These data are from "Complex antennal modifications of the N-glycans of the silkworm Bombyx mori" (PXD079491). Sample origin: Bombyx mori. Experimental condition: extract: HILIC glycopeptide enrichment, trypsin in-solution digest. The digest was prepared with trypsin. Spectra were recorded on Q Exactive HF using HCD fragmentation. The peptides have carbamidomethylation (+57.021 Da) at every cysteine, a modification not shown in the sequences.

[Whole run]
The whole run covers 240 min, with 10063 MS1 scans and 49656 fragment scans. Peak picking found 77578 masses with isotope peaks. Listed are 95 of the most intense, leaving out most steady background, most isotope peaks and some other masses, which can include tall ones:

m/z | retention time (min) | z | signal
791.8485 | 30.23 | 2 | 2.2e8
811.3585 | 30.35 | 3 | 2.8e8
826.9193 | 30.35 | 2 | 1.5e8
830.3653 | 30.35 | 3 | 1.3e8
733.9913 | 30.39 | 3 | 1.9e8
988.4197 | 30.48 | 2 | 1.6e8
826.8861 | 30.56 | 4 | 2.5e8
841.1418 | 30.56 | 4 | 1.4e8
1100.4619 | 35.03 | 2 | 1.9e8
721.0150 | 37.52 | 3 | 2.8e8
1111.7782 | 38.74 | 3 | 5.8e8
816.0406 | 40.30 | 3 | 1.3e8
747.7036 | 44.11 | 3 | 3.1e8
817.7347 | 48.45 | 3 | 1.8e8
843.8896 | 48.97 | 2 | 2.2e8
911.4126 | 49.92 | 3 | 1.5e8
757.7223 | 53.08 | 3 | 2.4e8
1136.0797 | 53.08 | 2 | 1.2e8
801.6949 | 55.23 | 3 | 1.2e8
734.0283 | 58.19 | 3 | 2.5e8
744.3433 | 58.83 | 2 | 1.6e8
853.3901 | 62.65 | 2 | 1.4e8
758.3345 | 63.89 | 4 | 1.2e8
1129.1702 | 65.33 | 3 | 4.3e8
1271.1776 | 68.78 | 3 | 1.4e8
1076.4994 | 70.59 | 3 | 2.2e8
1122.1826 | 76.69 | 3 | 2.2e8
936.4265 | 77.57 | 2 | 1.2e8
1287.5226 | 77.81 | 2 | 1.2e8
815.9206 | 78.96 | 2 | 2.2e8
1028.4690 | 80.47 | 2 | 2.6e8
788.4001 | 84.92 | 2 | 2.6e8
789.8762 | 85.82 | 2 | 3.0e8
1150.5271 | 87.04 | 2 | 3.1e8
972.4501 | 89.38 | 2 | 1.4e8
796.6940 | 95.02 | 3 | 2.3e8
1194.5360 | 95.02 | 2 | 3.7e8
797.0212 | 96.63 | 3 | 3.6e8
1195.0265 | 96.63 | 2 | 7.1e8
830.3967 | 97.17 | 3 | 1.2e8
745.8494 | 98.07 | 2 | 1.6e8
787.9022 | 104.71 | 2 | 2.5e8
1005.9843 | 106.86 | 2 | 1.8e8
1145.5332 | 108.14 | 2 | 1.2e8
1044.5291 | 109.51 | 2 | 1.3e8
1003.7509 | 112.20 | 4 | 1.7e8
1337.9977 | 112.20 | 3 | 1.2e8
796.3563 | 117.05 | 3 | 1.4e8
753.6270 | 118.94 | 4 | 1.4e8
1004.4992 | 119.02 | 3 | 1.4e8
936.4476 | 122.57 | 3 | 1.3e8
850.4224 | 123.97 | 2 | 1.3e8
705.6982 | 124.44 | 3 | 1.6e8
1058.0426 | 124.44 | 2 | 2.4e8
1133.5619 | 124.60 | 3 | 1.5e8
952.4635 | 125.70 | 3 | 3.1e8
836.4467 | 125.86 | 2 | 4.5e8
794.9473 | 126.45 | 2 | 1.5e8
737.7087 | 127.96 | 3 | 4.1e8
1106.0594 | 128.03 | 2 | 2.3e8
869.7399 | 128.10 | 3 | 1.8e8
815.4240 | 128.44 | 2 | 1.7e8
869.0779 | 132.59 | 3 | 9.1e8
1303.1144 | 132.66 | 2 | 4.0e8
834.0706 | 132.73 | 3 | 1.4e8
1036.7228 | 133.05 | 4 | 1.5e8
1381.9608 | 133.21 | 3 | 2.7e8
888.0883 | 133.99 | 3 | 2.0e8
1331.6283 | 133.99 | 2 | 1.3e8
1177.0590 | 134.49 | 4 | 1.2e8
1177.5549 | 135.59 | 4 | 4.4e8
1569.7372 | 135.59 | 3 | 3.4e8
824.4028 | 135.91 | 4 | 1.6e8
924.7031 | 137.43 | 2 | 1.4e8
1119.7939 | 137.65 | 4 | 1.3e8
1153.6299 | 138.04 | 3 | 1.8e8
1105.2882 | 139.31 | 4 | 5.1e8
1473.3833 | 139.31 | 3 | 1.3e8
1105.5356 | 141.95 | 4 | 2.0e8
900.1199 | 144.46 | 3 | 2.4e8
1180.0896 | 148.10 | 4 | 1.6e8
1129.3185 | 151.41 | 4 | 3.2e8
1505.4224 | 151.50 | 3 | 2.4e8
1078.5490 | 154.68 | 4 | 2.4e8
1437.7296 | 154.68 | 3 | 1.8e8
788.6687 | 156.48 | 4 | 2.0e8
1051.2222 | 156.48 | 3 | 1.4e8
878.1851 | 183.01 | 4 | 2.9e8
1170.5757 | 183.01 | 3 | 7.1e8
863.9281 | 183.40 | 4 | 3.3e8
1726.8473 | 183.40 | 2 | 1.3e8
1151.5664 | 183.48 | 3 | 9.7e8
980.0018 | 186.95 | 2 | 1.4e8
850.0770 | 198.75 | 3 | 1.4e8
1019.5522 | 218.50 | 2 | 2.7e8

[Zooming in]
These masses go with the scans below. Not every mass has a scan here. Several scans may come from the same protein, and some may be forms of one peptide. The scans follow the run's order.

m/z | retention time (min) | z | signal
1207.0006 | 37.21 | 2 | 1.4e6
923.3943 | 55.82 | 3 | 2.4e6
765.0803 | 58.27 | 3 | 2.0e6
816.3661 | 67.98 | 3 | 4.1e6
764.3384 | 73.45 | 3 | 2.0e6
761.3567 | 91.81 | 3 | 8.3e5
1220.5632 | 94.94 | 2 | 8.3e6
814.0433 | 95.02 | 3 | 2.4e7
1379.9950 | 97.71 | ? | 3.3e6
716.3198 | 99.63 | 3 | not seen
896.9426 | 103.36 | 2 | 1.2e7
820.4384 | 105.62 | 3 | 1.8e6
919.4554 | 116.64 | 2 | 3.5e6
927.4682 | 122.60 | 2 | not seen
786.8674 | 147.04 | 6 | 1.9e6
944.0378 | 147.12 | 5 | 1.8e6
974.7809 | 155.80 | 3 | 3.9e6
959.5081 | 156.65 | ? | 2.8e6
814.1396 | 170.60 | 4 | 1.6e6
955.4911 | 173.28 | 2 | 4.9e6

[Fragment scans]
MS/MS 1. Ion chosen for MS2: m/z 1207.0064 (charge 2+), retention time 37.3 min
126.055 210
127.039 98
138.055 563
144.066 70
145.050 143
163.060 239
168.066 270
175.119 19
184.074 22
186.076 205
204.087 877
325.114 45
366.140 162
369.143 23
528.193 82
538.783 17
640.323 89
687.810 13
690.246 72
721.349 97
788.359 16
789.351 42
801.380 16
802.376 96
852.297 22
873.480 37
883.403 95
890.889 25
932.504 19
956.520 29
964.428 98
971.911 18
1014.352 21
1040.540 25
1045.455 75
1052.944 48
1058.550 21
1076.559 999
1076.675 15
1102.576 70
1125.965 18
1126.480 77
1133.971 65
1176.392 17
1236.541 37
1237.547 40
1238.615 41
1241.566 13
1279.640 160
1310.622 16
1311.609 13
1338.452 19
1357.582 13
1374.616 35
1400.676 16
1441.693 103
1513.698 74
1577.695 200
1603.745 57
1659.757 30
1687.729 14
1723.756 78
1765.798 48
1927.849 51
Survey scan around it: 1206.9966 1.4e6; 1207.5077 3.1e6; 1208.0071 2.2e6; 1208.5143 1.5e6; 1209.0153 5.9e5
Match: IQCN[Glycan:HexNAc2Hex3Fuc1]ATTTM[Oxidation]YR
How sure: good, 90%
From: Dumpy (692894, A0A8R2QU45)
Identified fragments:
126.055 210 ?
127.039 98 ?
138.055 563 ox HexNAc fragment
144.066 70 ox HexNAc fragment
145.050 143 ?
163.060 239 ?
168.066 270 ox HexNAc-2H2O
175.119 19 y1
184.074 22 ?
186.076 205 ox HexNAc-H2O
204.087 877 ox HexNAc
325.114 45 ?
366.140 162 ox HexHexNAc
369.143 23 ?
528.193 82 ox Hex2HexNAc
538.783 17 ?
640.323 89 ?
687.810 13 Y0^2
690.246 72 ?
721.349 97 ?
788.359 16 y6
789.351 42 b7
801.380 16 ?
802.376 96 ?
852.297 22 ?
873.480 37 ?
883.403 95 ?
890.889 25 Y2^2
932.504 19 ?
956.520 29 ?
964.428 98 ?
971.911 18 Y3^2
1014.352 21 ?
1040.540 25 ?
1045.455 75 ?
1052.944 48 Y4^2
1058.550 21 ?
1076.559 999 ?
1076.675 15 ?
1102.576 70 ?
1125.965 18 ?
1126.480 77 ?
1133.971 65 Y5^2
1176.392 17 ?
1236.541 37 ?
1237.547 40 ?
1238.615 41 ?
1241.566 13 ?
1279.640 160 ?
1310.622 16 ?
1311.609 13 ?
1338.452 19 ?
1357.582 13 ?
1374.616 35 Y0
1400.676 16 ?
1441.693 103 ?
1513.698 74 ?
1577.695 200 Y1
1603.745 57 ?
1659.757 30 ?
1687.729 14 ?
1723.756 78 Y1+Fuc
1765.798 48 ?
1927.849 51 ?

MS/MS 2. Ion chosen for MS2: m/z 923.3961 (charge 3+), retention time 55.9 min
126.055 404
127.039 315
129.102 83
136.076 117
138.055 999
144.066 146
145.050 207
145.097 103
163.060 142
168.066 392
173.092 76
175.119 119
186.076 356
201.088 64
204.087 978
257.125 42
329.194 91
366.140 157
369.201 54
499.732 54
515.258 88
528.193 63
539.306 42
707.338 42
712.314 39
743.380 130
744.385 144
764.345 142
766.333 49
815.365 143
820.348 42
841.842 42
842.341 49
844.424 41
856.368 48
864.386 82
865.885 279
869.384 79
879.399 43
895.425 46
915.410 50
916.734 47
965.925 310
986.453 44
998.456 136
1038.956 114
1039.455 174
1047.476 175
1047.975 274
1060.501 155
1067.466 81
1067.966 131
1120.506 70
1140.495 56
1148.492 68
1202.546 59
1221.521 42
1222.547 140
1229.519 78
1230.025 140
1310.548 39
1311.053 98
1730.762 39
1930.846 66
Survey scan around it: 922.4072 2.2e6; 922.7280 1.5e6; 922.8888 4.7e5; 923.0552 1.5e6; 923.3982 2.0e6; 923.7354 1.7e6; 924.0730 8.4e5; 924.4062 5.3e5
Match: AEPCGINATCDAVGHR carrying about 1038 Da of N-glycan of unsettled composition, taking the precursor as the M+2 isotope peak
How sure: good, 90%
From: Dumpy (692894, A0A8R2QU45)
Identified fragments:
126.055 404 ?
127.039 315 ?
129.102 83 ?
136.076 117 ?
138.055 999 ox HexNAc fragment
144.066 146 ox HexNAc fragment
145.050 207 ?
145.097 103 ?
163.060 142 ?
168.066 392 ox HexNAc-2H2O
173.092 76 a2
175.119 119 y1
186.076 356 ox HexNAc-H2O
201.088 64 b2
204.087 978 ox HexNAc
257.125 42 ?
329.194 91 ?
366.140 157 ox HexHexNAc
369.201 54 y3
499.732 54 ?
515.258 88 ?
528.193 63 ox Hex2HexNAc
539.306 42 y5
707.338 42 ?
712.314 39 ?
743.380 130 ?
744.385 144 ?
764.345 142 y14^2
766.333 49 ?
815.365 143 ?
820.348 42 y15-NH3^2
841.842 42 ?
842.341 49 ?
844.424 41 ?
856.368 48 ?
864.386 82 Y0^2
865.885 279 ?
869.384 79 ?
879.399 43 ?
895.425 46 ?
915.410 50 y8
916.734 47 ?
965.925 310 Y1^2
986.453 44 y9
998.456 136 ?
1038.956 114 Y1+Fuc^2
1039.455 174 Y1+Fuc^2+i
1047.476 175 ?
1047.975 274 ?
1060.501 155 ?
1067.466 81 Y2^2
1067.966 131 Y2^2+i
1120.506 70 ?
1140.495 56 Y2+Fuc^2
1148.492 68 Y3^2
1202.546 59 ?
1221.521 42 ?
1222.547 140 ?
1229.519 78 Y4^2
1230.025 140 Y4^2+i
1310.548 39 Y5^2
1311.053 98 Y5^2+i
1730.762 39 ?
1930.846 66 Y1

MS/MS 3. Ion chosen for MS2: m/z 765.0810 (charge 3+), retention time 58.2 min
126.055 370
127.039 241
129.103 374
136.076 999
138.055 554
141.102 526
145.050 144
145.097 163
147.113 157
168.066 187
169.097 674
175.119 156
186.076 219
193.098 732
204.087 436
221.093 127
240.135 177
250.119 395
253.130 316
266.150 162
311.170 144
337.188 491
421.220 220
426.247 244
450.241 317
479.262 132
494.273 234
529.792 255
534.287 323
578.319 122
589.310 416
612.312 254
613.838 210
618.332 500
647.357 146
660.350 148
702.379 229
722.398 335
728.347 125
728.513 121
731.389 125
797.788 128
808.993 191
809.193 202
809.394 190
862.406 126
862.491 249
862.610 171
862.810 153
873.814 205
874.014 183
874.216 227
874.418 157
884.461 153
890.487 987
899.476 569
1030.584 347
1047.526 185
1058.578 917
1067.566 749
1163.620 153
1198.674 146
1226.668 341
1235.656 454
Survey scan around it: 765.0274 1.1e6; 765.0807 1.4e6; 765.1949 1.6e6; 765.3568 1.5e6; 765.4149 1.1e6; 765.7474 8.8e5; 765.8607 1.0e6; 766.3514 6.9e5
Match: RPPAAASAPAPAPAPAPAAAPAPAPH
How sure: good, 90%
From: Rho-GAP domain-containing protein (A0A8R2M419)
Identified fragments:
126.055 370 ?
127.039 241 ?
129.103 374 ?
136.076 999 ?
138.055 554 ?
141.102 526 int. PA-CO
145.050 144 ?
145.097 163 ?
147.113 157 ?
168.066 187 ?
169.097 674 int. PA
175.119 156 ?
186.076 219 ?
193.098 732 ?
204.087 436 ?
221.093 127 ?
240.135 177 int. PAA
250.119 395 ?
253.130 316 y2
266.150 162 int. PPA
311.170 144 int. PAAA
337.188 491 int. PPAA
421.220 220 y4
426.247 244 ?
450.241 317 y10^2
479.262 132 int. PAPAAA
494.273 234 b11^2
529.792 255 b12^2
534.287 323 y12^2
578.319 122 b13^2
589.310 416 y6
612.312 254 ?
613.838 210 b14^2
618.332 500 y14^2
647.357 146 ?
660.350 148 y7
702.379 229 y16^2
722.398 335 b8
728.347 125 ?
728.513 121 ?
731.389 125 y8
797.788 128 ?
808.993 191 ?
809.193 202 ?
809.394 190 ?
862.406 126 ?
862.491 249 a10
862.610 171 ?
862.810 153 ?
873.814 205 ?
874.014 183 ?
874.216 227 ?
874.418 157 ?
884.461 153 ?
890.487 987 b10
899.476 569 y10
1030.584 347 a12
1047.526 185 ?
1058.578 917 b12
1067.566 749 y12
1163.620 153 ?
1198.674 146 a14
1226.668 341 b14
1235.656 454 y14

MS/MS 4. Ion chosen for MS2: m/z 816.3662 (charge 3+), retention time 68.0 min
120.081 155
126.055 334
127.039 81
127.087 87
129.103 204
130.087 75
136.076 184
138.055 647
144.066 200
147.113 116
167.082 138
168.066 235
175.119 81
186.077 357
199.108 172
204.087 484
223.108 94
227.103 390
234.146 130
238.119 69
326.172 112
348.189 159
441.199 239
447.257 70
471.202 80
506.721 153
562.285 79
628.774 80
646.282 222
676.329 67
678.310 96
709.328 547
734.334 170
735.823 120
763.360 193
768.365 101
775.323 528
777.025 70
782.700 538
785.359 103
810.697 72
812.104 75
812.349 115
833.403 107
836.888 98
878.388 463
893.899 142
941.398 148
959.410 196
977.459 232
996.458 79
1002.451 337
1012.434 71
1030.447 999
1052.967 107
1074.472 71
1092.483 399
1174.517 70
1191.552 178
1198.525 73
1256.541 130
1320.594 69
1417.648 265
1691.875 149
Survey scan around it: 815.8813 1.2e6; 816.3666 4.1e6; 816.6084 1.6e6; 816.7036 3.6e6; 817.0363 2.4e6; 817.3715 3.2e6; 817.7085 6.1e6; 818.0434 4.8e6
Match: REGSTDEPSAPEVDVDSNDVNSK
How sure: firm, 99%
From: Rho guanine nucleotide exchange factor 11 (A0A8R2M747)
Identified fragments:
120.081 155 ?
126.055 334 ?
127.039 81 ?
127.087 87 ?
129.103 204 y1-H2O
130.087 75 y1-NH3
136.076 184 ?
138.055 647 ?
144.066 200 ?
147.113 116 y1
167.082 138 ?
168.066 235 ?
175.119 81 ?
186.077 357 ?
199.108 172 int. EP-CO
204.087 484 ?
223.108 94 ?
227.103 390 int. EP
234.146 130 y2
238.119 69 ?
326.172 112 int. PEV
348.189 159 y3
441.199 239 int. PEVD
447.257 70 y4
471.202 80 b9-H2O^2
506.721 153 b10-H2O^2
562.285 79 y5
628.774 80 b12^2
646.282 222 b6
676.329 67 y6
678.310 96 b13^2
709.328 547 y13^2
734.334 170 ?
735.823 120 b14^2
763.360 193 y7
768.365 101 ?
775.323 528 b7
777.025 70 ?
782.700 538 ?
785.359 103 b15^2
810.697 72 p-NH3^3
812.104 75 ?
812.349 115 ?
833.403 107 ?
836.888 98 y16^2
878.388 463 y8
893.899 142 ?
941.398 148 b9-H2O
959.410 196 b9
977.459 232 y9
996.458 79 ?
1002.451 337 a10
1012.434 71 b10-H2O
1030.447 999 b10
1052.967 107 y20^2
1074.472 71 y10-H2O
1092.483 399 y10
1174.517 70 y11-NH3
1191.552 178 y11
1198.525 73 ?
1256.541 130 b12
1320.594 69 y12
1417.648 265 y13
1691.875 149 ?

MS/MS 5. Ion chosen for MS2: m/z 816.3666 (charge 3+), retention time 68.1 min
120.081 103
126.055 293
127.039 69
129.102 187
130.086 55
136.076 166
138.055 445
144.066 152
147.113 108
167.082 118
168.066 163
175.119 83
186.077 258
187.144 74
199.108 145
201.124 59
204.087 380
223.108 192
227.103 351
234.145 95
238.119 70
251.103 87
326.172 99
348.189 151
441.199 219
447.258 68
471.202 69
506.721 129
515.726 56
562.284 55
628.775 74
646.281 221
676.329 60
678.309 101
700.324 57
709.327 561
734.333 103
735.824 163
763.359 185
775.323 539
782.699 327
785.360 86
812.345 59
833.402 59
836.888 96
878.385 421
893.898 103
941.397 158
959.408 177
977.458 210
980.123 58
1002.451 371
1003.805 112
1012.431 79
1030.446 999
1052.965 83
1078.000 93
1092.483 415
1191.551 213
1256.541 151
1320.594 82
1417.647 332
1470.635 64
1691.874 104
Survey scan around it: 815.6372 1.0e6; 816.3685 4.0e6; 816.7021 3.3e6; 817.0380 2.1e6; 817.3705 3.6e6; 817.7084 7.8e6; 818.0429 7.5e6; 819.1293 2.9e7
Same precursor as scan 4 and at about the same time. The peaks in common include that scan's y9, y10, y11, y12, y13, y13^2, y16^2 and y20^2.
Match: REGSTDEPSAPEVDVDSNDVNSK
How sure: firm, 99%
From: Rho guanine nucleotide exchange factor 11 (A0A8R2M747)
Identified fragments:
120.081 103 ?
126.055 293 ?
127.039 69 ?
129.102 187 y1-H2O
130.086 55 y1-NH3
136.076 166 ?
138.055 445 ?
144.066 152 ?
147.113 108 y1
167.082 118 ?
168.066 163 ?
175.119 83 ?
186.077 258 ?
187.144 74 ?
199.108 145 int. EP-CO
201.124 59 ?
204.087 380 ?
223.108 192 ?
227.103 351 int. EP
234.145 95 y2
238.119 70 ?
251.103 87 ?
326.172 99 int. PEV
348.189 151 y3
441.199 219 int. PEVD
447.258 68 y4
471.202 69 b9-H2O^2
506.721 129 b10-H2O^2
515.726 56 b10^2
562.284 55 y5
628.775 74 b12^2
646.281 221 b6
676.329 60 y6
678.309 101 b13^2
700.324 57 y13-H2O^2
709.327 561 y13^2
734.333 103 ?
735.824 163 b14^2
763.359 185 y7
775.323 539 b7
782.699 327 ?
785.360 86 b15^2
812.345 59 ?
833.402 59 ?
836.888 96 y16^2
878.385 421 y8
893.898 103 ?
941.397 158 b9-H2O
959.408 177 b9
977.458 210 y9
980.123 58 ?
1002.451 371 a10
1003.805 112 ?
1012.431 79 b10-H2O
1030.446 999 b10
1052.965 83 y20^2
1078.000 93 ?
1092.483 415 y10
1191.551 213 y11
1256.541 151 b12
1320.594 82 y12
1417.647 332 y13
1470.635 64 b14
1691.874 104 ?

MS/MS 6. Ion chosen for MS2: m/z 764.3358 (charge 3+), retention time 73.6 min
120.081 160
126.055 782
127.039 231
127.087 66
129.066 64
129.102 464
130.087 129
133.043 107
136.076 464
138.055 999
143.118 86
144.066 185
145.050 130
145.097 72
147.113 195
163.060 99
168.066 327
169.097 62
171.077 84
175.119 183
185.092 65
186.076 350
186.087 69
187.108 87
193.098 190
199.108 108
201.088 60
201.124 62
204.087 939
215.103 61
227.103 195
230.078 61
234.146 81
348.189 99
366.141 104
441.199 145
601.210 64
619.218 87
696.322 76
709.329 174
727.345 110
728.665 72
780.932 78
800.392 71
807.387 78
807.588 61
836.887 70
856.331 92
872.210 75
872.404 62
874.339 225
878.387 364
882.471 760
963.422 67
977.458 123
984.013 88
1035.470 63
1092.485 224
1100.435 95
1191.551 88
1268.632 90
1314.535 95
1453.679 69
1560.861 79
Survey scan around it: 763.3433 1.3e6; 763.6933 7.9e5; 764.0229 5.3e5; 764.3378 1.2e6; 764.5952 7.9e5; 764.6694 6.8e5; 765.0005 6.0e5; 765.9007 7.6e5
Compared with scan 4, the neutral mass is about 156.09 Da lighter. Recurring here: that scan's y2, y3, y8, y9, y10, y11, y13^2 and y16^2. Moved by the same mass: that scan's b7 to 619.218 (b6 here), b10 to 874.339 (b9 here), b12 to 1100.435 (b11 here).
Match: EGSTDEPSAPEVDVDSNDVNSK
How sure: good, 90%
From: Rho guanine nucleotide exchange factor 11 (A0A8R2M747)
Identified fragments:
120.081 160 ?
126.055 782 ?
127.039 231 ?
127.087 66 ?
129.066 64 ?
129.102 464 y1-H2O
130.087 129 y1-NH3
133.043 107 ?
136.076 464 ?
138.055 999 ?
143.118 86 ?
144.066 185 ?
145.050 130 ?
145.097 72 ?
147.113 195 y1
163.060 99 ?
168.066 327 ?
169.097 62 ?
171.077 84 ?
175.119 183 ?
185.092 65 ?
186.076 350 ?
186.087 69 ?
187.108 87 ?
193.098 190 ?
199.108 108 ?
201.088 60 ?
201.124 62 ?
204.087 939 ?
215.103 61 ?
227.103 195 ?
230.078 61 ?
234.146 81 y2
348.189 99 y3
366.141 104 ?
441.199 145 ?
601.210 64 b6-H2O
619.218 87 b6
696.322 76 ?
709.329 174 y13^2
727.345 110 ?
728.665 72 ?
780.932 78 ?
800.392 71 ?
807.387 78 ?
807.588 61 ?
836.887 70 y16^2
856.331 92 b9-H2O
872.210 75 ?
872.404 62 ?
874.339 225 b9
878.387 364 y8
882.471 760 ?
963.422 67 ?
977.458 123 y9
984.013 88 ?
1035.470 63 ?
1092.485 224 y10
1100.435 95 b11
1191.551 88 y11
1268.632 90 ?
1314.535 95 b13
1453.679 69 ?
1560.861 79 ?

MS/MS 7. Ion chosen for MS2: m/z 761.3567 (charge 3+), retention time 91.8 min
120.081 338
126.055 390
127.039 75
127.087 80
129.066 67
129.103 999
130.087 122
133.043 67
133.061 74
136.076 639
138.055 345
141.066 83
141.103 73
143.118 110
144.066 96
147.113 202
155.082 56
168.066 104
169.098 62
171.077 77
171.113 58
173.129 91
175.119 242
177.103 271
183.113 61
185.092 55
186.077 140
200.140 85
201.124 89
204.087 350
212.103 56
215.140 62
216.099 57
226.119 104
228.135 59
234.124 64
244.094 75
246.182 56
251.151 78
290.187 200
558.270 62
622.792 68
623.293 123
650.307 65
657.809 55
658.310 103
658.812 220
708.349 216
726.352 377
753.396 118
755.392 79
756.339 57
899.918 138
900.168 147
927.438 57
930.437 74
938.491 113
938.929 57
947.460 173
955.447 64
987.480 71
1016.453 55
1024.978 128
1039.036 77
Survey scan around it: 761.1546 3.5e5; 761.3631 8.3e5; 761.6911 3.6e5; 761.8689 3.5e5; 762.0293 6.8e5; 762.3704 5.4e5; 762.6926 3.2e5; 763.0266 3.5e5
Match: IHGDYTSFSYGVSDPHTGDVK
How sure: good, 85%
From: Putative cuticle protein (BmorCPR63, C0H6Q5)
Identified fragments:
120.081 338 immonium F
126.055 390 ?
127.039 75 ?
127.087 80 ?
129.066 67 ?
129.103 999 y1-H2O
130.087 122 y1-NH3
133.043 67 ?
133.061 74 ?
136.076 639 immonium Y
138.055 345 ?
141.066 83 ?
141.103 73 ?
143.118 110 ?
144.066 96 ?
147.113 202 y1
155.082 56 ?
168.066 104 ?
169.098 62 ?
171.077 77 ?
171.113 58 ?
173.129 91 ?
175.119 242 ?
177.103 271 ?
183.113 61 ?
185.092 55 ?
186.077 140 ?
200.140 85 ?
201.124 89 ?
204.087 350 ?
212.103 56 b4^2
215.140 62 ?
216.099 57 ?
226.119 104 ?
228.135 59 ?
234.124 64 ?
244.094 75 ?
246.182 56 y2
251.151 78 b2
290.187 200 ?
558.270 62 ?
622.792 68 ?
623.293 123 ?
650.307 65 ?
657.809 55 ?
658.310 103 ?
658.812 220 ?
708.349 216 ?
726.352 377 ?
753.396 118 y7
755.392 79 ?
756.339 57 b7-H2O
899.918 138 ?
900.168 147 ?
927.438 57 ?
930.437 74 y17^2
938.491 113 ?
938.929 57 ?
947.460 173 ?
955.447 64 y9
987.480 71 ?
1016.453 55 y19^2
1024.978 128 ?
1039.036 77 ?

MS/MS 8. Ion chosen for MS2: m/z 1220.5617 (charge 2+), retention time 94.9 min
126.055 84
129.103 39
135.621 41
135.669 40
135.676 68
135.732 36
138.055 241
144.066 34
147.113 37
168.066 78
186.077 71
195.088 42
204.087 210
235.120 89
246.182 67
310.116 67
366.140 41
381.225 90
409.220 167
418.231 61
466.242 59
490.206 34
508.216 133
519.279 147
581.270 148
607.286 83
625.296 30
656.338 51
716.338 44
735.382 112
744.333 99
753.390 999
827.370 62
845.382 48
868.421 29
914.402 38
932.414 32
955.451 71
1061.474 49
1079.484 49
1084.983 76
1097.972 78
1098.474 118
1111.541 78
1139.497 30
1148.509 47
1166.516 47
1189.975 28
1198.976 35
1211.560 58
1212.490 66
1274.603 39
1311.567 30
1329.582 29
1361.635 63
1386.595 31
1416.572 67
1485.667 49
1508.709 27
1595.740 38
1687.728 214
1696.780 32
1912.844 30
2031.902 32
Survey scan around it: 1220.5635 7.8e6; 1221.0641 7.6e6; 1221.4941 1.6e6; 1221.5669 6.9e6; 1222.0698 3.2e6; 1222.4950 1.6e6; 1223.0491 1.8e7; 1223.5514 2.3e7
Against scan 7, this peptide measures about 158.06 Da heavier. The peaks in common include that scan's y1, y2, y7 and y9. Moved by the same mass: scan 7's b2 to 409.220 (b4 here).
Match: SAIHGDYTSFSYGVSDPHTGDVK
How sure: firm, 99%
From: Putative cuticle protein (BmorCPR63, C0H6Q5)
Identified fragments:
126.055 84 ?
129.103 39 y1-H2O
135.621 41 ?
135.669 40 ?
135.676 68 ?
135.732 36 ?
138.055 241 ?
144.066 34 ?
147.113 37 y1
168.066 78 ?
186.077 71 ?
195.088 42 int. HG
204.087 210 ?
235.120 89 int. PH
246.182 67 y2
310.116 67 int. HGD
366.140 41 ?
381.225 90 a4
409.220 167 b4
418.231 61 y4
466.242 59 b5
490.206 34 ?
508.216 133 int. PHTGD
519.279 147 y5
581.270 148 b6
607.286 83 int. PHTGDV
625.296 30 ?
656.338 51 y6
716.338 44 a7
735.382 112 y7-H2O
744.333 99 b7
753.390 999 y7
827.370 62 b8-H2O
845.382 48 b8
868.421 29 y8
914.402 38 b9-H2O
932.414 32 b9
955.451 71 y9
1061.474 49 b10-H2O
1079.484 49 b10
1084.983 76 y20^2
1097.972 78 b21^2
1098.474 118 b21^2+i
1111.541 78 y11
1139.497 30 ?
1148.509 47 b11-H2O
1166.516 47 b11
1189.975 28 ?
1198.976 35 ?
1211.560 58 p-H2O^2
1212.490 66 ?
1274.603 39 y12
1311.567 30 b12-H2O
1329.582 29 b12
1361.635 63 y13
1386.595 31 b13
1416.572 67 ?
1485.667 49 b14
1508.709 27 y14
1595.740 38 y15
1687.728 214 b16
1696.780 32 y16
1912.844 30 ?
2031.902 32 y19

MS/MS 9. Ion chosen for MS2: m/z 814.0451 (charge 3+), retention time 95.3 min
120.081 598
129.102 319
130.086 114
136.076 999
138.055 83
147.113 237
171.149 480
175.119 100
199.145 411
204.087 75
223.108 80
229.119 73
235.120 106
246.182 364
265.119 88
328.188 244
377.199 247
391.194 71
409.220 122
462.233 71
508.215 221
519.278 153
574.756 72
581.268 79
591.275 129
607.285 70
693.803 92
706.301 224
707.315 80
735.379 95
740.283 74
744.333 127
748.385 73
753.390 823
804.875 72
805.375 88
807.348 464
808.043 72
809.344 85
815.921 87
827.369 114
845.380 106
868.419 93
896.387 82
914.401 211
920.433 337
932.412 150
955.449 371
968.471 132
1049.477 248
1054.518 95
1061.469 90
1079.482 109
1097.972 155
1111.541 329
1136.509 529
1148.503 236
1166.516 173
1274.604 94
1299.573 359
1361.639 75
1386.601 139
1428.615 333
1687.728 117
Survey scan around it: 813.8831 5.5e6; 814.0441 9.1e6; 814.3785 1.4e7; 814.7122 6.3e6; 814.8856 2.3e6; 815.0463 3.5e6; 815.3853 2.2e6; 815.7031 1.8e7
Same neutral mass as scan 8, in a different charge state and at about the same time. Recurring here: scan 8's y2, y5, y7, y8, y9, y11, y12 and y13.
Match: SAIHGDYTSFSYGVSDPHTGDVK
How sure: firm, 99%
From: Putative cuticle protein (BmorCPR63, C0H6Q5)
Identified fragments:
120.081 598 immonium F
129.102 319 y1-H2O
130.086 114 y1-NH3
136.076 999 immonium Y
138.055 83 ?
147.113 237 y1
171.149 480 ?
175.119 100 ?
199.145 411 ?
204.087 75 ?
223.108 80 ?
229.119 73 ?
235.120 106 int. PH
246.182 364 y2
265.119 88 int. YT
328.188 244 ?
377.199 247 y7^2
391.194 71 ?
409.220 122 b4
462.233 71 ?
508.215 221 int. PHTGD
519.278 153 y5
574.756 72 b11-H2O^2
581.268 79 b6
591.275 129 ?
607.285 70 int. PHTGDV
693.803 92 b13^2
706.301 224 ?
707.315 80 ?
735.379 95 y7-H2O
740.283 74 ?
744.333 127 b7
748.385 73 ?
753.390 823 y7
804.875 72 ?
805.375 88 ?
807.348 464 ?
808.043 72 p-H2O^3
809.344 85 ?
815.921 87 ?
827.369 114 b8-H2O
845.380 106 b8
868.419 93 y8
896.387 82 ?
914.401 211 b9-H2O
920.433 337 ?
932.412 150 b9
955.449 371 y9
968.471 132 ?
1049.477 248 ?
1054.518 95 y10
1061.469 90 b10-H2O
1079.482 109 b10
1097.972 155 b21^2
1111.541 329 y11
1136.509 529 ?
1148.503 236 b11-H2O
1166.516 173 b11
1274.604 94 y12
1299.573 359 ?
1361.639 75 y13
1386.601 139 b13
1428.615 333 ?
1687.728 117 b16

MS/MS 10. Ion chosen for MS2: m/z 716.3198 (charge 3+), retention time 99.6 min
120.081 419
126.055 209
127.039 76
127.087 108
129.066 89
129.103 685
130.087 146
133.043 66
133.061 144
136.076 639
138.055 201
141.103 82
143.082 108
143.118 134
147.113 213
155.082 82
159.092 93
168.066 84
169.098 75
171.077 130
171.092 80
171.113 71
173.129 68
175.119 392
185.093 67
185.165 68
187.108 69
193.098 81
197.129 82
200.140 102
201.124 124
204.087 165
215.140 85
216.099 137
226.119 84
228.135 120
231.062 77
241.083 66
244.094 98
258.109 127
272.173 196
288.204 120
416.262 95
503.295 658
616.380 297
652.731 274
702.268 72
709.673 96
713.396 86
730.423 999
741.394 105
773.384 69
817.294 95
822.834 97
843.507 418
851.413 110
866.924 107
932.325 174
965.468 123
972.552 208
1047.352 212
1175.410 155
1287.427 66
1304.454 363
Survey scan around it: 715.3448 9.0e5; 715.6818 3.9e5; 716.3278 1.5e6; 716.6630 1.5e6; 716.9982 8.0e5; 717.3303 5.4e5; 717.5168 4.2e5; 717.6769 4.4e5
Match: KNDNDDDDDQEINISQLR
How sure: firm, 99%
From: U5 small nuclear ribonucleoprotein 200 kDa helicase (A0A8R2GAA8)
Identified fragments:
120.081 419 ?
126.055 209 ?
127.039 76 ?
127.087 108 ?
129.066 89 ?
129.103 685 ?
130.087 146 ?
133.043 66 ?
133.061 144 ?
136.076 639 ?
138.055 201 ?
141.103 82 ?
143.082 108 ?
143.118 134 ?
147.113 213 ?
155.082 82 ?
159.092 93 ?
168.066 84 ?
169.098 75 ?
171.077 130 b3-NH3^2
171.092 80 ?
171.113 71 ?
173.129 68 int. IS-CO
175.119 392 y1
185.093 67 ?
185.165 68 ?
187.108 69 ?
193.098 81 ?
197.129 82 ?
200.140 102 int. IN-CO
201.124 124 int. IS
204.087 165 ?
215.140 85 ?
216.099 137 int. SQ
226.119 84 b2-NH3
228.135 120 int. IN
231.062 77 int. DD
241.083 66 ?
244.094 98 int. DQ
258.109 127 int. QE
272.173 196 ?
288.204 120 y2
416.262 95 y3
503.295 658 y4
616.380 297 y5
652.731 274 b11^2
702.268 72 b6
709.673 96 ?
713.396 86 y6-NH3
730.423 999 y6
741.394 105 ?
773.384 69 ?
817.294 95 b7
822.834 97 b14^2
843.507 418 y7
851.413 110 ?
866.924 107 ?
932.325 174 b8
965.468 123 ?
972.552 208 y8
1047.352 212 b9
1175.410 155 b10
1287.427 66 b11-NH3
1304.454 363 b11

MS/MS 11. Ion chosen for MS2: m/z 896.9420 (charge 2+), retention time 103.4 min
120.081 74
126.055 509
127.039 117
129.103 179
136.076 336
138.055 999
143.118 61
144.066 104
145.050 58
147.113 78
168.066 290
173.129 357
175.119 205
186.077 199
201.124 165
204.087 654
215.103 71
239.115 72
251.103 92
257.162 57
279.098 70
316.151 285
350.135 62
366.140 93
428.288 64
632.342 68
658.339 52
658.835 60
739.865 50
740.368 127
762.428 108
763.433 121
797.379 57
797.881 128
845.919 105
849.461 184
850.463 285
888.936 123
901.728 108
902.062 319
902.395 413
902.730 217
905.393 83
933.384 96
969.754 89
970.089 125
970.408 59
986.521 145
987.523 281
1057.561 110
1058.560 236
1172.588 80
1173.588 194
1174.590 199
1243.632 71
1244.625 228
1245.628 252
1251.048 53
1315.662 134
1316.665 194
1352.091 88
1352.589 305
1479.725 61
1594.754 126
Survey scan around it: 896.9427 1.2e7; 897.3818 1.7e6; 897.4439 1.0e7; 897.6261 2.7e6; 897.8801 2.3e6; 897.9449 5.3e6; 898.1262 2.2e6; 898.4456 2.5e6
Match: TVDYAADAHSGFNAVVR
How sure: firm, 99%
From: Putative cuticle protein (BmorCPR63, C0H6Q5)
Identified fragments:
120.081 74 immonium F
126.055 509 ?
127.039 117 ?
129.103 179 ?
136.076 336 immonium Y
138.055 999 ?
143.118 61 ?
144.066 104 ?
145.050 58 ?
147.113 78 ?
168.066 290 ?
173.129 357 a2
175.119 205 y1
186.077 199 ?
201.124 165 b2
204.087 654 ?
215.103 71 ?
239.115 72 ?
251.103 92 ?
257.162 57 y2-NH3
279.098 70 ?
316.151 285 b3
350.135 62 ?
366.140 93 ?
428.288 64 ?
632.342 68 ?
658.339 52 ?
658.835 60 ?
739.865 50 ?
740.368 127 ?
762.428 108 y7
763.433 121 ?
797.379 57 ?
797.881 128 ?
845.919 105 ?
849.461 184 y8
850.463 285 ?
888.936 123 ?
901.728 108 ?
902.062 319 ?
902.395 413 ?
902.730 217 ?
905.393 83 ?
933.384 96 ?
969.754 89 ?
970.089 125 ?
970.408 59 ?
986.521 145 y9
987.523 281 ?
1057.561 110 y10
1058.560 236 ?
1172.588 80 y11
1173.588 194 ?
1174.590 199 ?
1243.632 71 y12
1244.625 228 ?
1245.628 252 ?
1251.048 53 ?
1315.662 134 ?
1316.665 194 ?
1352.091 88 ?
1352.589 305 ?
1479.725 61 ?
1594.754 126 ?

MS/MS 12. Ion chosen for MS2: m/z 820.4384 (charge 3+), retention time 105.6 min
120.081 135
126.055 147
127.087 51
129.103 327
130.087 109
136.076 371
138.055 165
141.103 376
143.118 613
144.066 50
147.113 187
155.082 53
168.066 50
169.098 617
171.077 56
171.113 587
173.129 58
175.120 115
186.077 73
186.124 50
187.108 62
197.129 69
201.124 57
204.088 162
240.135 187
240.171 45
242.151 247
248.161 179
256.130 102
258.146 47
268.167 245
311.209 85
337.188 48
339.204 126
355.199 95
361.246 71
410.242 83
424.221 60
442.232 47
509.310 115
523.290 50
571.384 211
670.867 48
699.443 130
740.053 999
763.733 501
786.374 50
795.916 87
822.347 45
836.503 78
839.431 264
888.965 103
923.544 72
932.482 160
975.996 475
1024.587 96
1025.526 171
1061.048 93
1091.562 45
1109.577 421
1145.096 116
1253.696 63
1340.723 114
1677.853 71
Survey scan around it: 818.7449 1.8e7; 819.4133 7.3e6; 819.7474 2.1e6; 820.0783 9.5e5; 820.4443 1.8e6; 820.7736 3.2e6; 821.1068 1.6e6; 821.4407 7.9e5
Match: AVAPAVSSVSSYSTQTSHGAPLLTK
How sure: firm, 99%
From: Hard cuticular protein 2 (100302613, C6G5I5)
Identified fragments:
120.081 135 ?
126.055 147 ?
127.087 51 ?
129.103 327 y1-H2O
130.087 109 y1-NH3
136.076 371 immonium Y
138.055 165 ?
141.103 376 int. AP-CO
143.118 613 a2
144.066 50 ?
147.113 187 y1
155.082 53 ?
168.066 50 ?
169.098 617 int. AP
171.077 56 ?
171.113 587 b2
173.129 58 ?
175.120 115 ?
186.077 73 ?
186.124 50 ?
187.108 62 int. VS
197.129 69 ?
201.124 57 ?
204.088 162 ?
240.135 187 int. APA
240.171 45 ?
242.151 247 b3
248.161 179 y2
256.130 102 ?
258.146 47 int. AVS
268.167 245 int. VAP
311.209 85 a4
337.188 48 ?
339.204 126 b4
355.199 95 int. PAVS
361.246 71 y3
410.242 83 b5
424.221 60 ?
442.232 47 int. PAVSS
509.310 115 b6
523.290 50 ?
571.384 211 y5
670.867 48 y13^2
699.443 130 y7
740.053 999 y22^3
763.733 501 y23^3
786.374 50 ?
795.916 87 y15^2
822.347 45 ?
836.503 78 y8
839.431 264 y16^2
888.965 103 y17^2
923.544 72 ?
932.482 160 y18^2
975.996 475 y19^2
1024.587 96 y10
1025.526 171 y20^2
1061.048 93 y21^2
1091.562 45 ?
1109.577 421 y22^2
1145.096 116 y23^2
1253.696 63 y12
1340.723 114 y13
1677.853 71 y16

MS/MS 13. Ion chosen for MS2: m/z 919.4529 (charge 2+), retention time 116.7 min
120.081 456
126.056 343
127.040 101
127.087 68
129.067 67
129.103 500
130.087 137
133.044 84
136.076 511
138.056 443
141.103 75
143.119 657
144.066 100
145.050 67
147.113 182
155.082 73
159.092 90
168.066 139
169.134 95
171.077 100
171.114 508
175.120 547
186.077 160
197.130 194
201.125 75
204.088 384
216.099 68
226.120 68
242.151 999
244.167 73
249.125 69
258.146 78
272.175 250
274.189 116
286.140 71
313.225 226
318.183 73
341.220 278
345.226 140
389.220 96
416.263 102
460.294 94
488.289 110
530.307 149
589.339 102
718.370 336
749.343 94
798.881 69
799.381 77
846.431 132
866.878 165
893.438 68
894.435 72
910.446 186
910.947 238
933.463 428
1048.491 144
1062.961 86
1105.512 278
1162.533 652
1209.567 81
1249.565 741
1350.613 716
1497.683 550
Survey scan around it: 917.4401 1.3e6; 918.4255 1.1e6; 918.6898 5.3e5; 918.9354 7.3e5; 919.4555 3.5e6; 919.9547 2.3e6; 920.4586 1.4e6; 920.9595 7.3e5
Match: GLAVFTSGGDSQGMNAAVR
How sure: firm, 99%
From: ATP-dependent 6-phosphofructokinase (A0A8R2LUF1)
Identified fragments:
120.081 456 immonium F
126.056 343 ?
127.040 101 ?
127.087 68 ?
129.067 67 ?
129.103 500 ?
130.087 137 ?
133.044 84 ?
136.076 511 ?
138.056 443 ?
141.103 75 ?
143.119 657 a2
144.066 100 ?
145.050 67 ?
147.113 182 ?
155.082 73 ?
159.092 90 ?
168.066 139 ?
169.134 95 ?
171.077 100 ?
171.114 508 b2
175.120 547 y1
186.077 160 ?
197.130 194 ?
201.125 75 ?
204.088 384 ?
216.099 68 int. SQ
226.120 68 ?
242.151 999 b3
244.167 73 ?
249.125 69 int. FT
258.146 78 ?
272.175 250 ?
274.189 116 y2
286.140 71 ?
313.225 226 a4
318.183 73 int. AVF
341.220 278 b4
345.226 140 y3
389.220 96 ?
416.263 102 y4
460.294 94 a5
488.289 110 b5
530.307 149 y5
589.339 102 b6
718.370 336 y7
749.343 94 y15^2
798.881 69 y16^2
799.381 77 y16^2+i
846.431 132 y8
866.878 165 ?
893.438 68 ?
894.435 72 ?
910.446 186 p-H2O^2
910.947 238 p-H2O^2+i
933.463 428 y9
1048.491 144 y10
1062.961 86 ?
1105.512 278 y11
1162.533 652 y12
1209.567 81 ?
1249.565 741 y13
1350.613 716 y14
1497.683 550 y15

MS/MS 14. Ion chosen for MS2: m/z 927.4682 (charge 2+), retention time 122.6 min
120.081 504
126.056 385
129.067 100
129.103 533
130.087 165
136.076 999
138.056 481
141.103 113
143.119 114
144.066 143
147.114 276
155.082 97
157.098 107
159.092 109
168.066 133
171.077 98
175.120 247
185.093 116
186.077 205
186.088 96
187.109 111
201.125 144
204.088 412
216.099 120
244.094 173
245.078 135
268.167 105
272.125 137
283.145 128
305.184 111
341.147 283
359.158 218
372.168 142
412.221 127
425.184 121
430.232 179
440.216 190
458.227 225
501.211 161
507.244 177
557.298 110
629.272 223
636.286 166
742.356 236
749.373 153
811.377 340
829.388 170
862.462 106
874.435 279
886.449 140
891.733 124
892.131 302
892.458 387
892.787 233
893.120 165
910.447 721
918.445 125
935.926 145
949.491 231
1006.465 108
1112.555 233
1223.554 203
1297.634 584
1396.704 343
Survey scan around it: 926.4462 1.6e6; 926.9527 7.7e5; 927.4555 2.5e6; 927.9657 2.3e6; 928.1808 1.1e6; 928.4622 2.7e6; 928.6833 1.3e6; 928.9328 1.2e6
Match: VGDSVVGQYSLLESDGTK
How sure: firm, 99%
From: Putative cuticle protein (BmorCPR63, C0H6Q5)
Identified fragments:
120.081 504 ?
126.056 385 ?
129.067 100 ?
129.103 533 a2
130.087 165 y1-NH3
136.076 999 immonium Y
138.056 481 ?
141.103 113 ?
143.119 114 ?
144.066 143 ?
147.114 276 y1
155.082 97 ?
157.098 107 b2
159.092 109 ?
168.066 133 ?
171.077 98 ?
175.120 247 ?
185.093 116 ?
186.077 205 ?
186.088 96 ?
187.109 111 ?
201.125 144 ?
204.088 412 ?
216.099 120 ?
244.094 173 ?
245.078 135 ?
268.167 105 ?
272.125 137 b3
283.145 128 ?
305.184 111 y3
341.147 283 b4-H2O
359.158 218 b4
372.168 142 ?
412.221 127 ?
425.184 121 ?
430.232 179 a5
440.216 190 b5-H2O
458.227 225 b5
501.211 161 ?
507.244 177 y5
557.298 110 b6
629.272 223 ?
636.286 166 y6
742.356 236 ?
749.373 153 y7
811.377 340 ?
829.388 170 ?
862.462 106 y8
874.435 279 ?
886.449 140 ?
891.733 124 ?
892.131 302 ?
892.458 387 ?
892.787 233 ?
893.120 165 ?
910.447 721 ?
918.445 125 ?
935.926 145 ?
949.491 231 y9
1006.465 108 ?
1112.555 233 y10
1223.554 203 ?
1297.634 584 y12
1396.704 343 y13

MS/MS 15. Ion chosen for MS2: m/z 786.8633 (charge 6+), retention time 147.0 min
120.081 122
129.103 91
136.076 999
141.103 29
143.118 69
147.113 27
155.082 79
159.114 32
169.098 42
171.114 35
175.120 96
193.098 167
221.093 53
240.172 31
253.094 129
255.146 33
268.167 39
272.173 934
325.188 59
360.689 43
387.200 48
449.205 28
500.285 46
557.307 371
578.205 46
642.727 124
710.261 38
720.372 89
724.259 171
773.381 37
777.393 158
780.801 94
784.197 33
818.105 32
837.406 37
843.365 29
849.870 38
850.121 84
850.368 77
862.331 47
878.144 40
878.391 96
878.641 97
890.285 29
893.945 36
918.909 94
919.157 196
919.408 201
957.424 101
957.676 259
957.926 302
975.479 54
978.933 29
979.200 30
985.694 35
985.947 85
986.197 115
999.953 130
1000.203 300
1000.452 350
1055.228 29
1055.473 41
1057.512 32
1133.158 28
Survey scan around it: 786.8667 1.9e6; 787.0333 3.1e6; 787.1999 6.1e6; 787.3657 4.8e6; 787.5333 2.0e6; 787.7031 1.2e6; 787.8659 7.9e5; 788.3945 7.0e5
Match: DHDEDYDHQEYIYPSYGGLHHNLFGHQQLYPGLGYGLDPR
How sure: good, 90%
From: Cuticle protein (A0A8R1WGL9)
Identified fragments:
120.081 122 immonium F
129.103 91 ?
136.076 999 immonium Y
141.103 29 ?
143.118 69 int. GL-CO
147.113 27 ?
155.082 79 int. PG
159.114 32 ?
169.098 42 ?
171.114 35 int. GL
175.120 96 y1
193.098 167 int. YG-CO
221.093 53 int. YG
240.172 31 ?
253.094 129 b2
255.146 33 y2-NH3
268.167 39 int. PGL
272.173 934 y2
325.188 59 int. PGLG
360.689 43 y6^2
387.200 48 y3
449.205 28 int. YGLD
500.285 46 y4
557.307 371 y5
578.205 46 b9^2
642.727 124 b10^2
710.261 38 ?
720.372 89 y6
724.259 171 b11^2
773.381 37 ?
777.393 158 y7
780.801 94 b12^2
784.197 33 ?
818.105 32 ?
837.406 37 ?
843.365 29 ?
849.870 38 ?
850.121 84 ?
850.368 77 ?
862.331 47 b13^2
878.144 40 ?
878.391 96 ?
878.641 97 ?
890.285 29 b7
893.945 36 ?
918.909 94 ?
919.157 196 ?
919.408 201 ?
957.424 101 ?
957.676 259 ?
957.926 302 ?
975.479 54 ?
978.933 29 ?
979.200 30 ?
985.694 35 ?
985.947 85 ?
986.197 115 ?
999.953 130 ?
1000.203 300 ?
1000.452 350 ?
1055.228 29 ?
1055.473 41 ?
1057.512 32 ?
1133.158 28 ?

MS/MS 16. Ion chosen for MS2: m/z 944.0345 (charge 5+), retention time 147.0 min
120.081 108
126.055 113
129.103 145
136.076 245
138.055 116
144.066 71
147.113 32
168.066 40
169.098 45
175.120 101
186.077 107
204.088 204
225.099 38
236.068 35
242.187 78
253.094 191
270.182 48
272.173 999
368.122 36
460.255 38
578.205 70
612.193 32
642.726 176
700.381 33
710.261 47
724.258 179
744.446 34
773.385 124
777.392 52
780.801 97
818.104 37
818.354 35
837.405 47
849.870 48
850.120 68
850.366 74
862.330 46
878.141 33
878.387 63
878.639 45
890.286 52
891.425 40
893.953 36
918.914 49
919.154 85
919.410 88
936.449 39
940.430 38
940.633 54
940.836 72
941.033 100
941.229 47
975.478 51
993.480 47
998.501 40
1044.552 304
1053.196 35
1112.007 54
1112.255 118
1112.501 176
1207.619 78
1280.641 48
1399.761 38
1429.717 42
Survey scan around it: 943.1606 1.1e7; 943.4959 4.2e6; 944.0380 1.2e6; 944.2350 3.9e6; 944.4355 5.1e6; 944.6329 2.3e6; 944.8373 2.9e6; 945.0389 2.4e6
The same neutral mass as scan 15, in a different charge state and at about the same time. Shared peaks include that scan's b9^2, b10^2, b11^2, b12^2, b13^2, y1, y2 and y7.
Match: DHDEDYDHQEYIYPSYGGLHHNLFGHQQLYPGLGYGLDPR
How sure: good, 90%
From: Cuticle protein (A0A8R1WGL9)
Identified fragments:
120.081 108 immonium F
126.055 113 ?
129.103 145 ?
136.076 245 immonium Y
138.055 116 ?
144.066 71 ?
147.113 32 ?
168.066 40 ?
169.098 45 ?
175.120 101 y1
186.077 107 ?
204.088 204 ?
225.099 38 a2
236.068 35 ?
242.187 78 ?
253.094 191 b2
270.182 48 ?
272.173 999 y2
368.122 36 b3
460.255 38 ?
578.205 70 b9^2
612.193 32 b5
642.726 176 b10^2
700.381 33 ?
710.261 47 ?
724.258 179 b11^2
744.446 34 ?
773.385 124 ?
777.392 52 y7
780.801 97 b12^2
818.104 37 ?
818.354 35 ?
837.405 47 ?
849.870 48 ?
850.120 68 ?
850.366 74 ?
862.330 46 b13^2
878.141 33 ?
878.387 63 ?
878.639 45 ?
890.286 52 b7
891.425 40 ?
893.953 36 ?
918.914 49 ?
919.154 85 ?
919.410 88 ?
936.449 39 ?
940.430 38 p-H2O^5
940.633 54 p-NH3^5
940.836 72 p-NH3^5+i
941.033 100 p-NH3^5+2i
941.229 47 p-NH3^5+3i
975.478 51 ?
993.480 47 ?
998.501 40 y27^3
1044.552 304 y10
1053.196 35 ?
1112.007 54 ?
1112.255 118 ?
1112.501 176 ?
1207.619 78 y11
1280.641 48 ?
1399.761 38 ?
1429.717 42 ?

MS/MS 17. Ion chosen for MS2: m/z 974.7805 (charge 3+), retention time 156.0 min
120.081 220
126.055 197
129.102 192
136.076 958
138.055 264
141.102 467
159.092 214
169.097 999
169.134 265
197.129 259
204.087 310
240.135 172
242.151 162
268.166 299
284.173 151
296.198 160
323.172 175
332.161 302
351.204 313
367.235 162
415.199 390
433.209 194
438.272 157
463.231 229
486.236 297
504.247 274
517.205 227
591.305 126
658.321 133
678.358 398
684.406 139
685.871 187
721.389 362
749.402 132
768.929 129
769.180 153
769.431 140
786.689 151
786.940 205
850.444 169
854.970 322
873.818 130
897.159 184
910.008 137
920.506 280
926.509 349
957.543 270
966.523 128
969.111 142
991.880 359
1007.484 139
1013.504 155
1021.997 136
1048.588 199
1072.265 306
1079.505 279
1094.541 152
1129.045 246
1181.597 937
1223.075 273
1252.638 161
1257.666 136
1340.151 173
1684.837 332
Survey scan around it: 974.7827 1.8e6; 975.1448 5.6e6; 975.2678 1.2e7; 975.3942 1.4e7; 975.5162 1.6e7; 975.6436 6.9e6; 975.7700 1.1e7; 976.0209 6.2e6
Match: EGYQGMVDGGDNIEEANWSSVSSIIHK
How sure: good, 90%
From: ATP-dependent 6-phosphofructokinase (A0A8R2LUF1)
Identified fragments:
120.081 220 ?
126.055 197 ?
129.102 192 y1-H2O
136.076 958 immonium Y
138.055 264 ?
141.102 467 ?
159.092 214 immonium W
169.097 999 ?
169.134 265 ?
197.129 259 ?
204.087 310 ?
240.135 172 ?
242.151 162 ?
268.166 299 ?
284.173 151 y2
296.198 160 ?
323.172 175 ?
332.161 302 ?
351.204 313 ?
367.235 162 ?
415.199 390 ?
433.209 194 ?
438.272 157 ?
463.231 229 ?
486.236 297 ?
504.247 274 ?
517.205 227 b5-H2O
591.305 126 ?
658.321 133 ?
678.358 398 ?
684.406 139 y6
685.871 187 ?
721.389 362 ?
749.402 132 ?
768.929 129 ?
769.180 153 ?
769.431 140 ?
786.689 151 ?
786.940 205 ?
850.444 169 y15^2
854.970 322 ?
873.818 130 ?
897.159 184 ?
910.008 137 ?
920.506 280 ?
926.509 349 ?
957.543 270 y9
966.523 128 ?
969.111 142 p-NH3^3
991.880 359 ?
1007.484 139 ?
1013.504 155 ?
1021.997 136 y19^2
1048.588 199 ?
1072.265 306 ?
1079.505 279 y20^2
1094.541 152 ?
1129.045 246 y21^2
1181.597 937 ?
1223.075 273 y23^2
1252.638 161 ?
1257.666 136 y11
1340.151 173 ?
1684.837 332 ?

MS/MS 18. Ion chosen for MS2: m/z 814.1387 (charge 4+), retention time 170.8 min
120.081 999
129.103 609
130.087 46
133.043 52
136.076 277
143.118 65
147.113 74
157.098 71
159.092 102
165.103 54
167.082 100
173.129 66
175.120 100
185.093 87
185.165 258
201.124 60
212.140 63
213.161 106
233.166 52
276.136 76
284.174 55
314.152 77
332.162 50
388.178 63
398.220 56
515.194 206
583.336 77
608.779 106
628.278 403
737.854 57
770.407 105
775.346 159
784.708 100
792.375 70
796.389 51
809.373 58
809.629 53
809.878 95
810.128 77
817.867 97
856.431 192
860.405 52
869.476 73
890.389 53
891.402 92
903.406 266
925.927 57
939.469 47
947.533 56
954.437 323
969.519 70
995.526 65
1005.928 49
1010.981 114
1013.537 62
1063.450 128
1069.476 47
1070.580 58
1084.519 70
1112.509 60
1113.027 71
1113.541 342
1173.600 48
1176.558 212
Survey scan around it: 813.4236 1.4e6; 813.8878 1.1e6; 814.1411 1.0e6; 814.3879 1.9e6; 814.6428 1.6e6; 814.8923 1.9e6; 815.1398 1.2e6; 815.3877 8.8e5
Match: FLHIAGMVGSIDNDFCGTDMTIGTDSALHR selected as M+2
How sure: good, 90%
From: ATP-dependent 6-phosphofructokinase (A0A8R2LUF1)
Identified fragments:
120.081 999 immonium F
129.103 609 ?
130.087 46 ?
133.043 52 immonium C(cam)
136.076 277 ?
143.118 65 ?
147.113 74 ?
157.098 71 ?
159.092 102 ?
165.103 54 ?
167.082 100 ?
173.129 66 ?
175.120 100 y1
185.093 87 ?
185.165 258 ?
201.124 60 ?
212.140 63 ?
213.161 106 ?
233.166 52 a2
276.136 76 ?
284.174 55 ?
314.152 77 ?
332.162 50 ?
388.178 63 ?
398.220 56 b3
515.194 206 ?
583.336 77 y5
608.779 106 ?
628.278 403 ?
737.854 57 y14^2
770.407 105 b7
775.346 159 ?
784.708 100 ?
792.375 70 ?
796.389 51 ?
809.373 58 p-NH3^4
809.629 53 p-NH3^4+i
809.878 95 p-NH3^4+2i
810.128 77 p-NH3^4+3i
817.867 97 y15^2
856.431 192 y8
860.405 52 ?
869.476 73 b8
890.389 53 ?
891.402 92 y16^2
903.406 266 ?
925.927 57 ?
939.469 47 ?
947.533 56 ?
954.437 323 ?
969.519 70 y9
995.526 65 b10-H2O
1005.928 49 y18^2
1010.981 114 ?
1013.537 62 b10
1063.450 128 y19^2
1069.476 47 ?
1070.580 58 y10
1084.519 70 ?
1112.509 60 ?
1113.027 71 ?
1113.541 342 ?
1173.600 48 ?
1176.558 212 ?

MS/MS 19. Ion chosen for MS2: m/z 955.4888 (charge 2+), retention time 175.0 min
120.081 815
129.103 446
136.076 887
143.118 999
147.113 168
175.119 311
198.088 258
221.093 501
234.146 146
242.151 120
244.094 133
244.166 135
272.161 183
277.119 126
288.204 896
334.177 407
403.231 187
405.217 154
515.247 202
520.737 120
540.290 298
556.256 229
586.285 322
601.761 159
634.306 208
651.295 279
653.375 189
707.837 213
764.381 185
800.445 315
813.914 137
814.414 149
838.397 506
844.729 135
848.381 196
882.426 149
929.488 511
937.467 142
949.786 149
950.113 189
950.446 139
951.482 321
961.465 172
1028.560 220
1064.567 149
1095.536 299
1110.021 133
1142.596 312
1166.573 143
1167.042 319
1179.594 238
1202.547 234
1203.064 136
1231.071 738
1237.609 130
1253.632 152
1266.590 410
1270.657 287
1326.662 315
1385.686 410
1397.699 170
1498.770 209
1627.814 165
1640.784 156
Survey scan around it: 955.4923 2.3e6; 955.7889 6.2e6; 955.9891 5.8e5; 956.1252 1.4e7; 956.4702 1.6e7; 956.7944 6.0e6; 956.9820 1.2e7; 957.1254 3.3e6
Match: none found
A peptide near this m/z would explain some peaks: YGLAGANDEEAFEIDQNVEFLHDIR (3+), giving y1 175.119, b2 221.093, y2 288.204, b3 334.177, y3 403.231, y4 540.290, y5 653.375, y6 800.445, y7 929.488, y9 1142.596, y10 1270.657, y11 1385.686, y12 1498.770, y13 1627.814

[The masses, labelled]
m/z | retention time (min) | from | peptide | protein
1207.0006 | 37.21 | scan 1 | IQCN[Glycan:HexNAc2Hex3Fuc1]ATTTM[Oxidation]YR | Dumpy (A0A8R2QU45)
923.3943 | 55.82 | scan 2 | AEPCGINATCDAVGHR plus an N-glycan near 1038 Da; its composition is open, taking the precursor as the M+2 isotope peak | Dumpy (A0A8R2QU45)
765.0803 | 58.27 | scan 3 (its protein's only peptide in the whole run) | RPPAAASAPAPAPAPAPAAAPAPAPH | Rho-GAP domain-containing protein (A0A8R2M419) (rests on one peptide)
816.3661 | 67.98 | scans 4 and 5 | REGSTDEPSAPEVDVDSNDVNSK | Rho guanine nucleotide exchange factor 11 (A0A8R2M747)
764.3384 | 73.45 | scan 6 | EGSTDEPSAPEVDVDSNDVNSK | Rho guanine nucleotide exchange factor 11 (A0A8R2M747)
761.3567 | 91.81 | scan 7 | IHGDYTSFSYGVSDPHTGDVK | BmorCPR63
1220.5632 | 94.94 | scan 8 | SAIHGDYTSFSYGVSDPHTGDVK | BmorCPR63
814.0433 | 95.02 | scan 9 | SAIHGDYTSFSYGVSDPHTGDVK | BmorCPR63
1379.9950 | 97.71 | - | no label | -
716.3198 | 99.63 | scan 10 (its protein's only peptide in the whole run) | KNDNDDDDDQEINISQLR | U5 small nuclear ribonucleoprotein 200 kDa helicase (A0A8R2GAA8) (rests on one peptide)
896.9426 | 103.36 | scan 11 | TVDYAADAHSGFNAVVR | BmorCPR63
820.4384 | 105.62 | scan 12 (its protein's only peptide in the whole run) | AVAPAVSSVSSYSTQTSHGAPLLTK | Hard cuticular protein 2 (C6G5I5) (rests on one peptide)
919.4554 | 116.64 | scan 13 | GLAVFTSGGDSQGMNAAVR | ATP-dependent 6-phosphofructokinase (A0A8R2LUF1)
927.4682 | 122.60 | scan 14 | VGDSVVGQYSLLESDGTK | BmorCPR63
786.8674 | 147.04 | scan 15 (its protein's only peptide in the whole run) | DHDEDYDHQEYIYPSYGGLHHNLFGHQQLYPGLGYGLDPR | Cuticle protein (A0A8R1WGL9) (rests on one peptide)
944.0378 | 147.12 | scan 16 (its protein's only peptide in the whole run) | DHDEDYDHQEYIYPSYGGLHHNLFGHQQLYPGLGYGLDPR | Cuticle protein (A0A8R1WGL9) (rests on one peptide)
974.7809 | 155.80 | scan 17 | EGYQGMVDGGDNIEEANWSSVSSIIHK | ATP-dependent 6-phosphofructokinase (A0A8R2LUF1)
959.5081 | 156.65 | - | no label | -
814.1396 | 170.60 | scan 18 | FLHIAGMVGSIDNDFCGTDMTIGTDSALHR selected as M+2 | ATP-dependent 6-phosphofructokinase (A0A8R2LUF1)
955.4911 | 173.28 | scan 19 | no label | -

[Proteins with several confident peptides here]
- Scans 1 and 2: 2 peptides of Dumpy (692894, A0A8R2QU45). These scans cover residues 20286-20301 and 20316-20326 of its 20696 residues.
- Scans 4, 5 and 6: 2 peptides of Rho guanine nucleotide exchange factor 11 (A0A8R2M747). These scans cover residues 829-851 of its 1734 residues.
- Scans 7, 8, 9, 11 and 14: 4 peptides of Putative cuticle protein (BmorCPR63, C0H6Q5). These scans cover residues 18-40, 47-64 and 66-82 of its 182 residues.
- Scans 13, 17 and 18: 3 peptides of ATP-dependent 6-phosphofructokinase (A0A8R2LUF1). These scans cover residues 19-37, 55-81 and 157-186 of its 782 residues.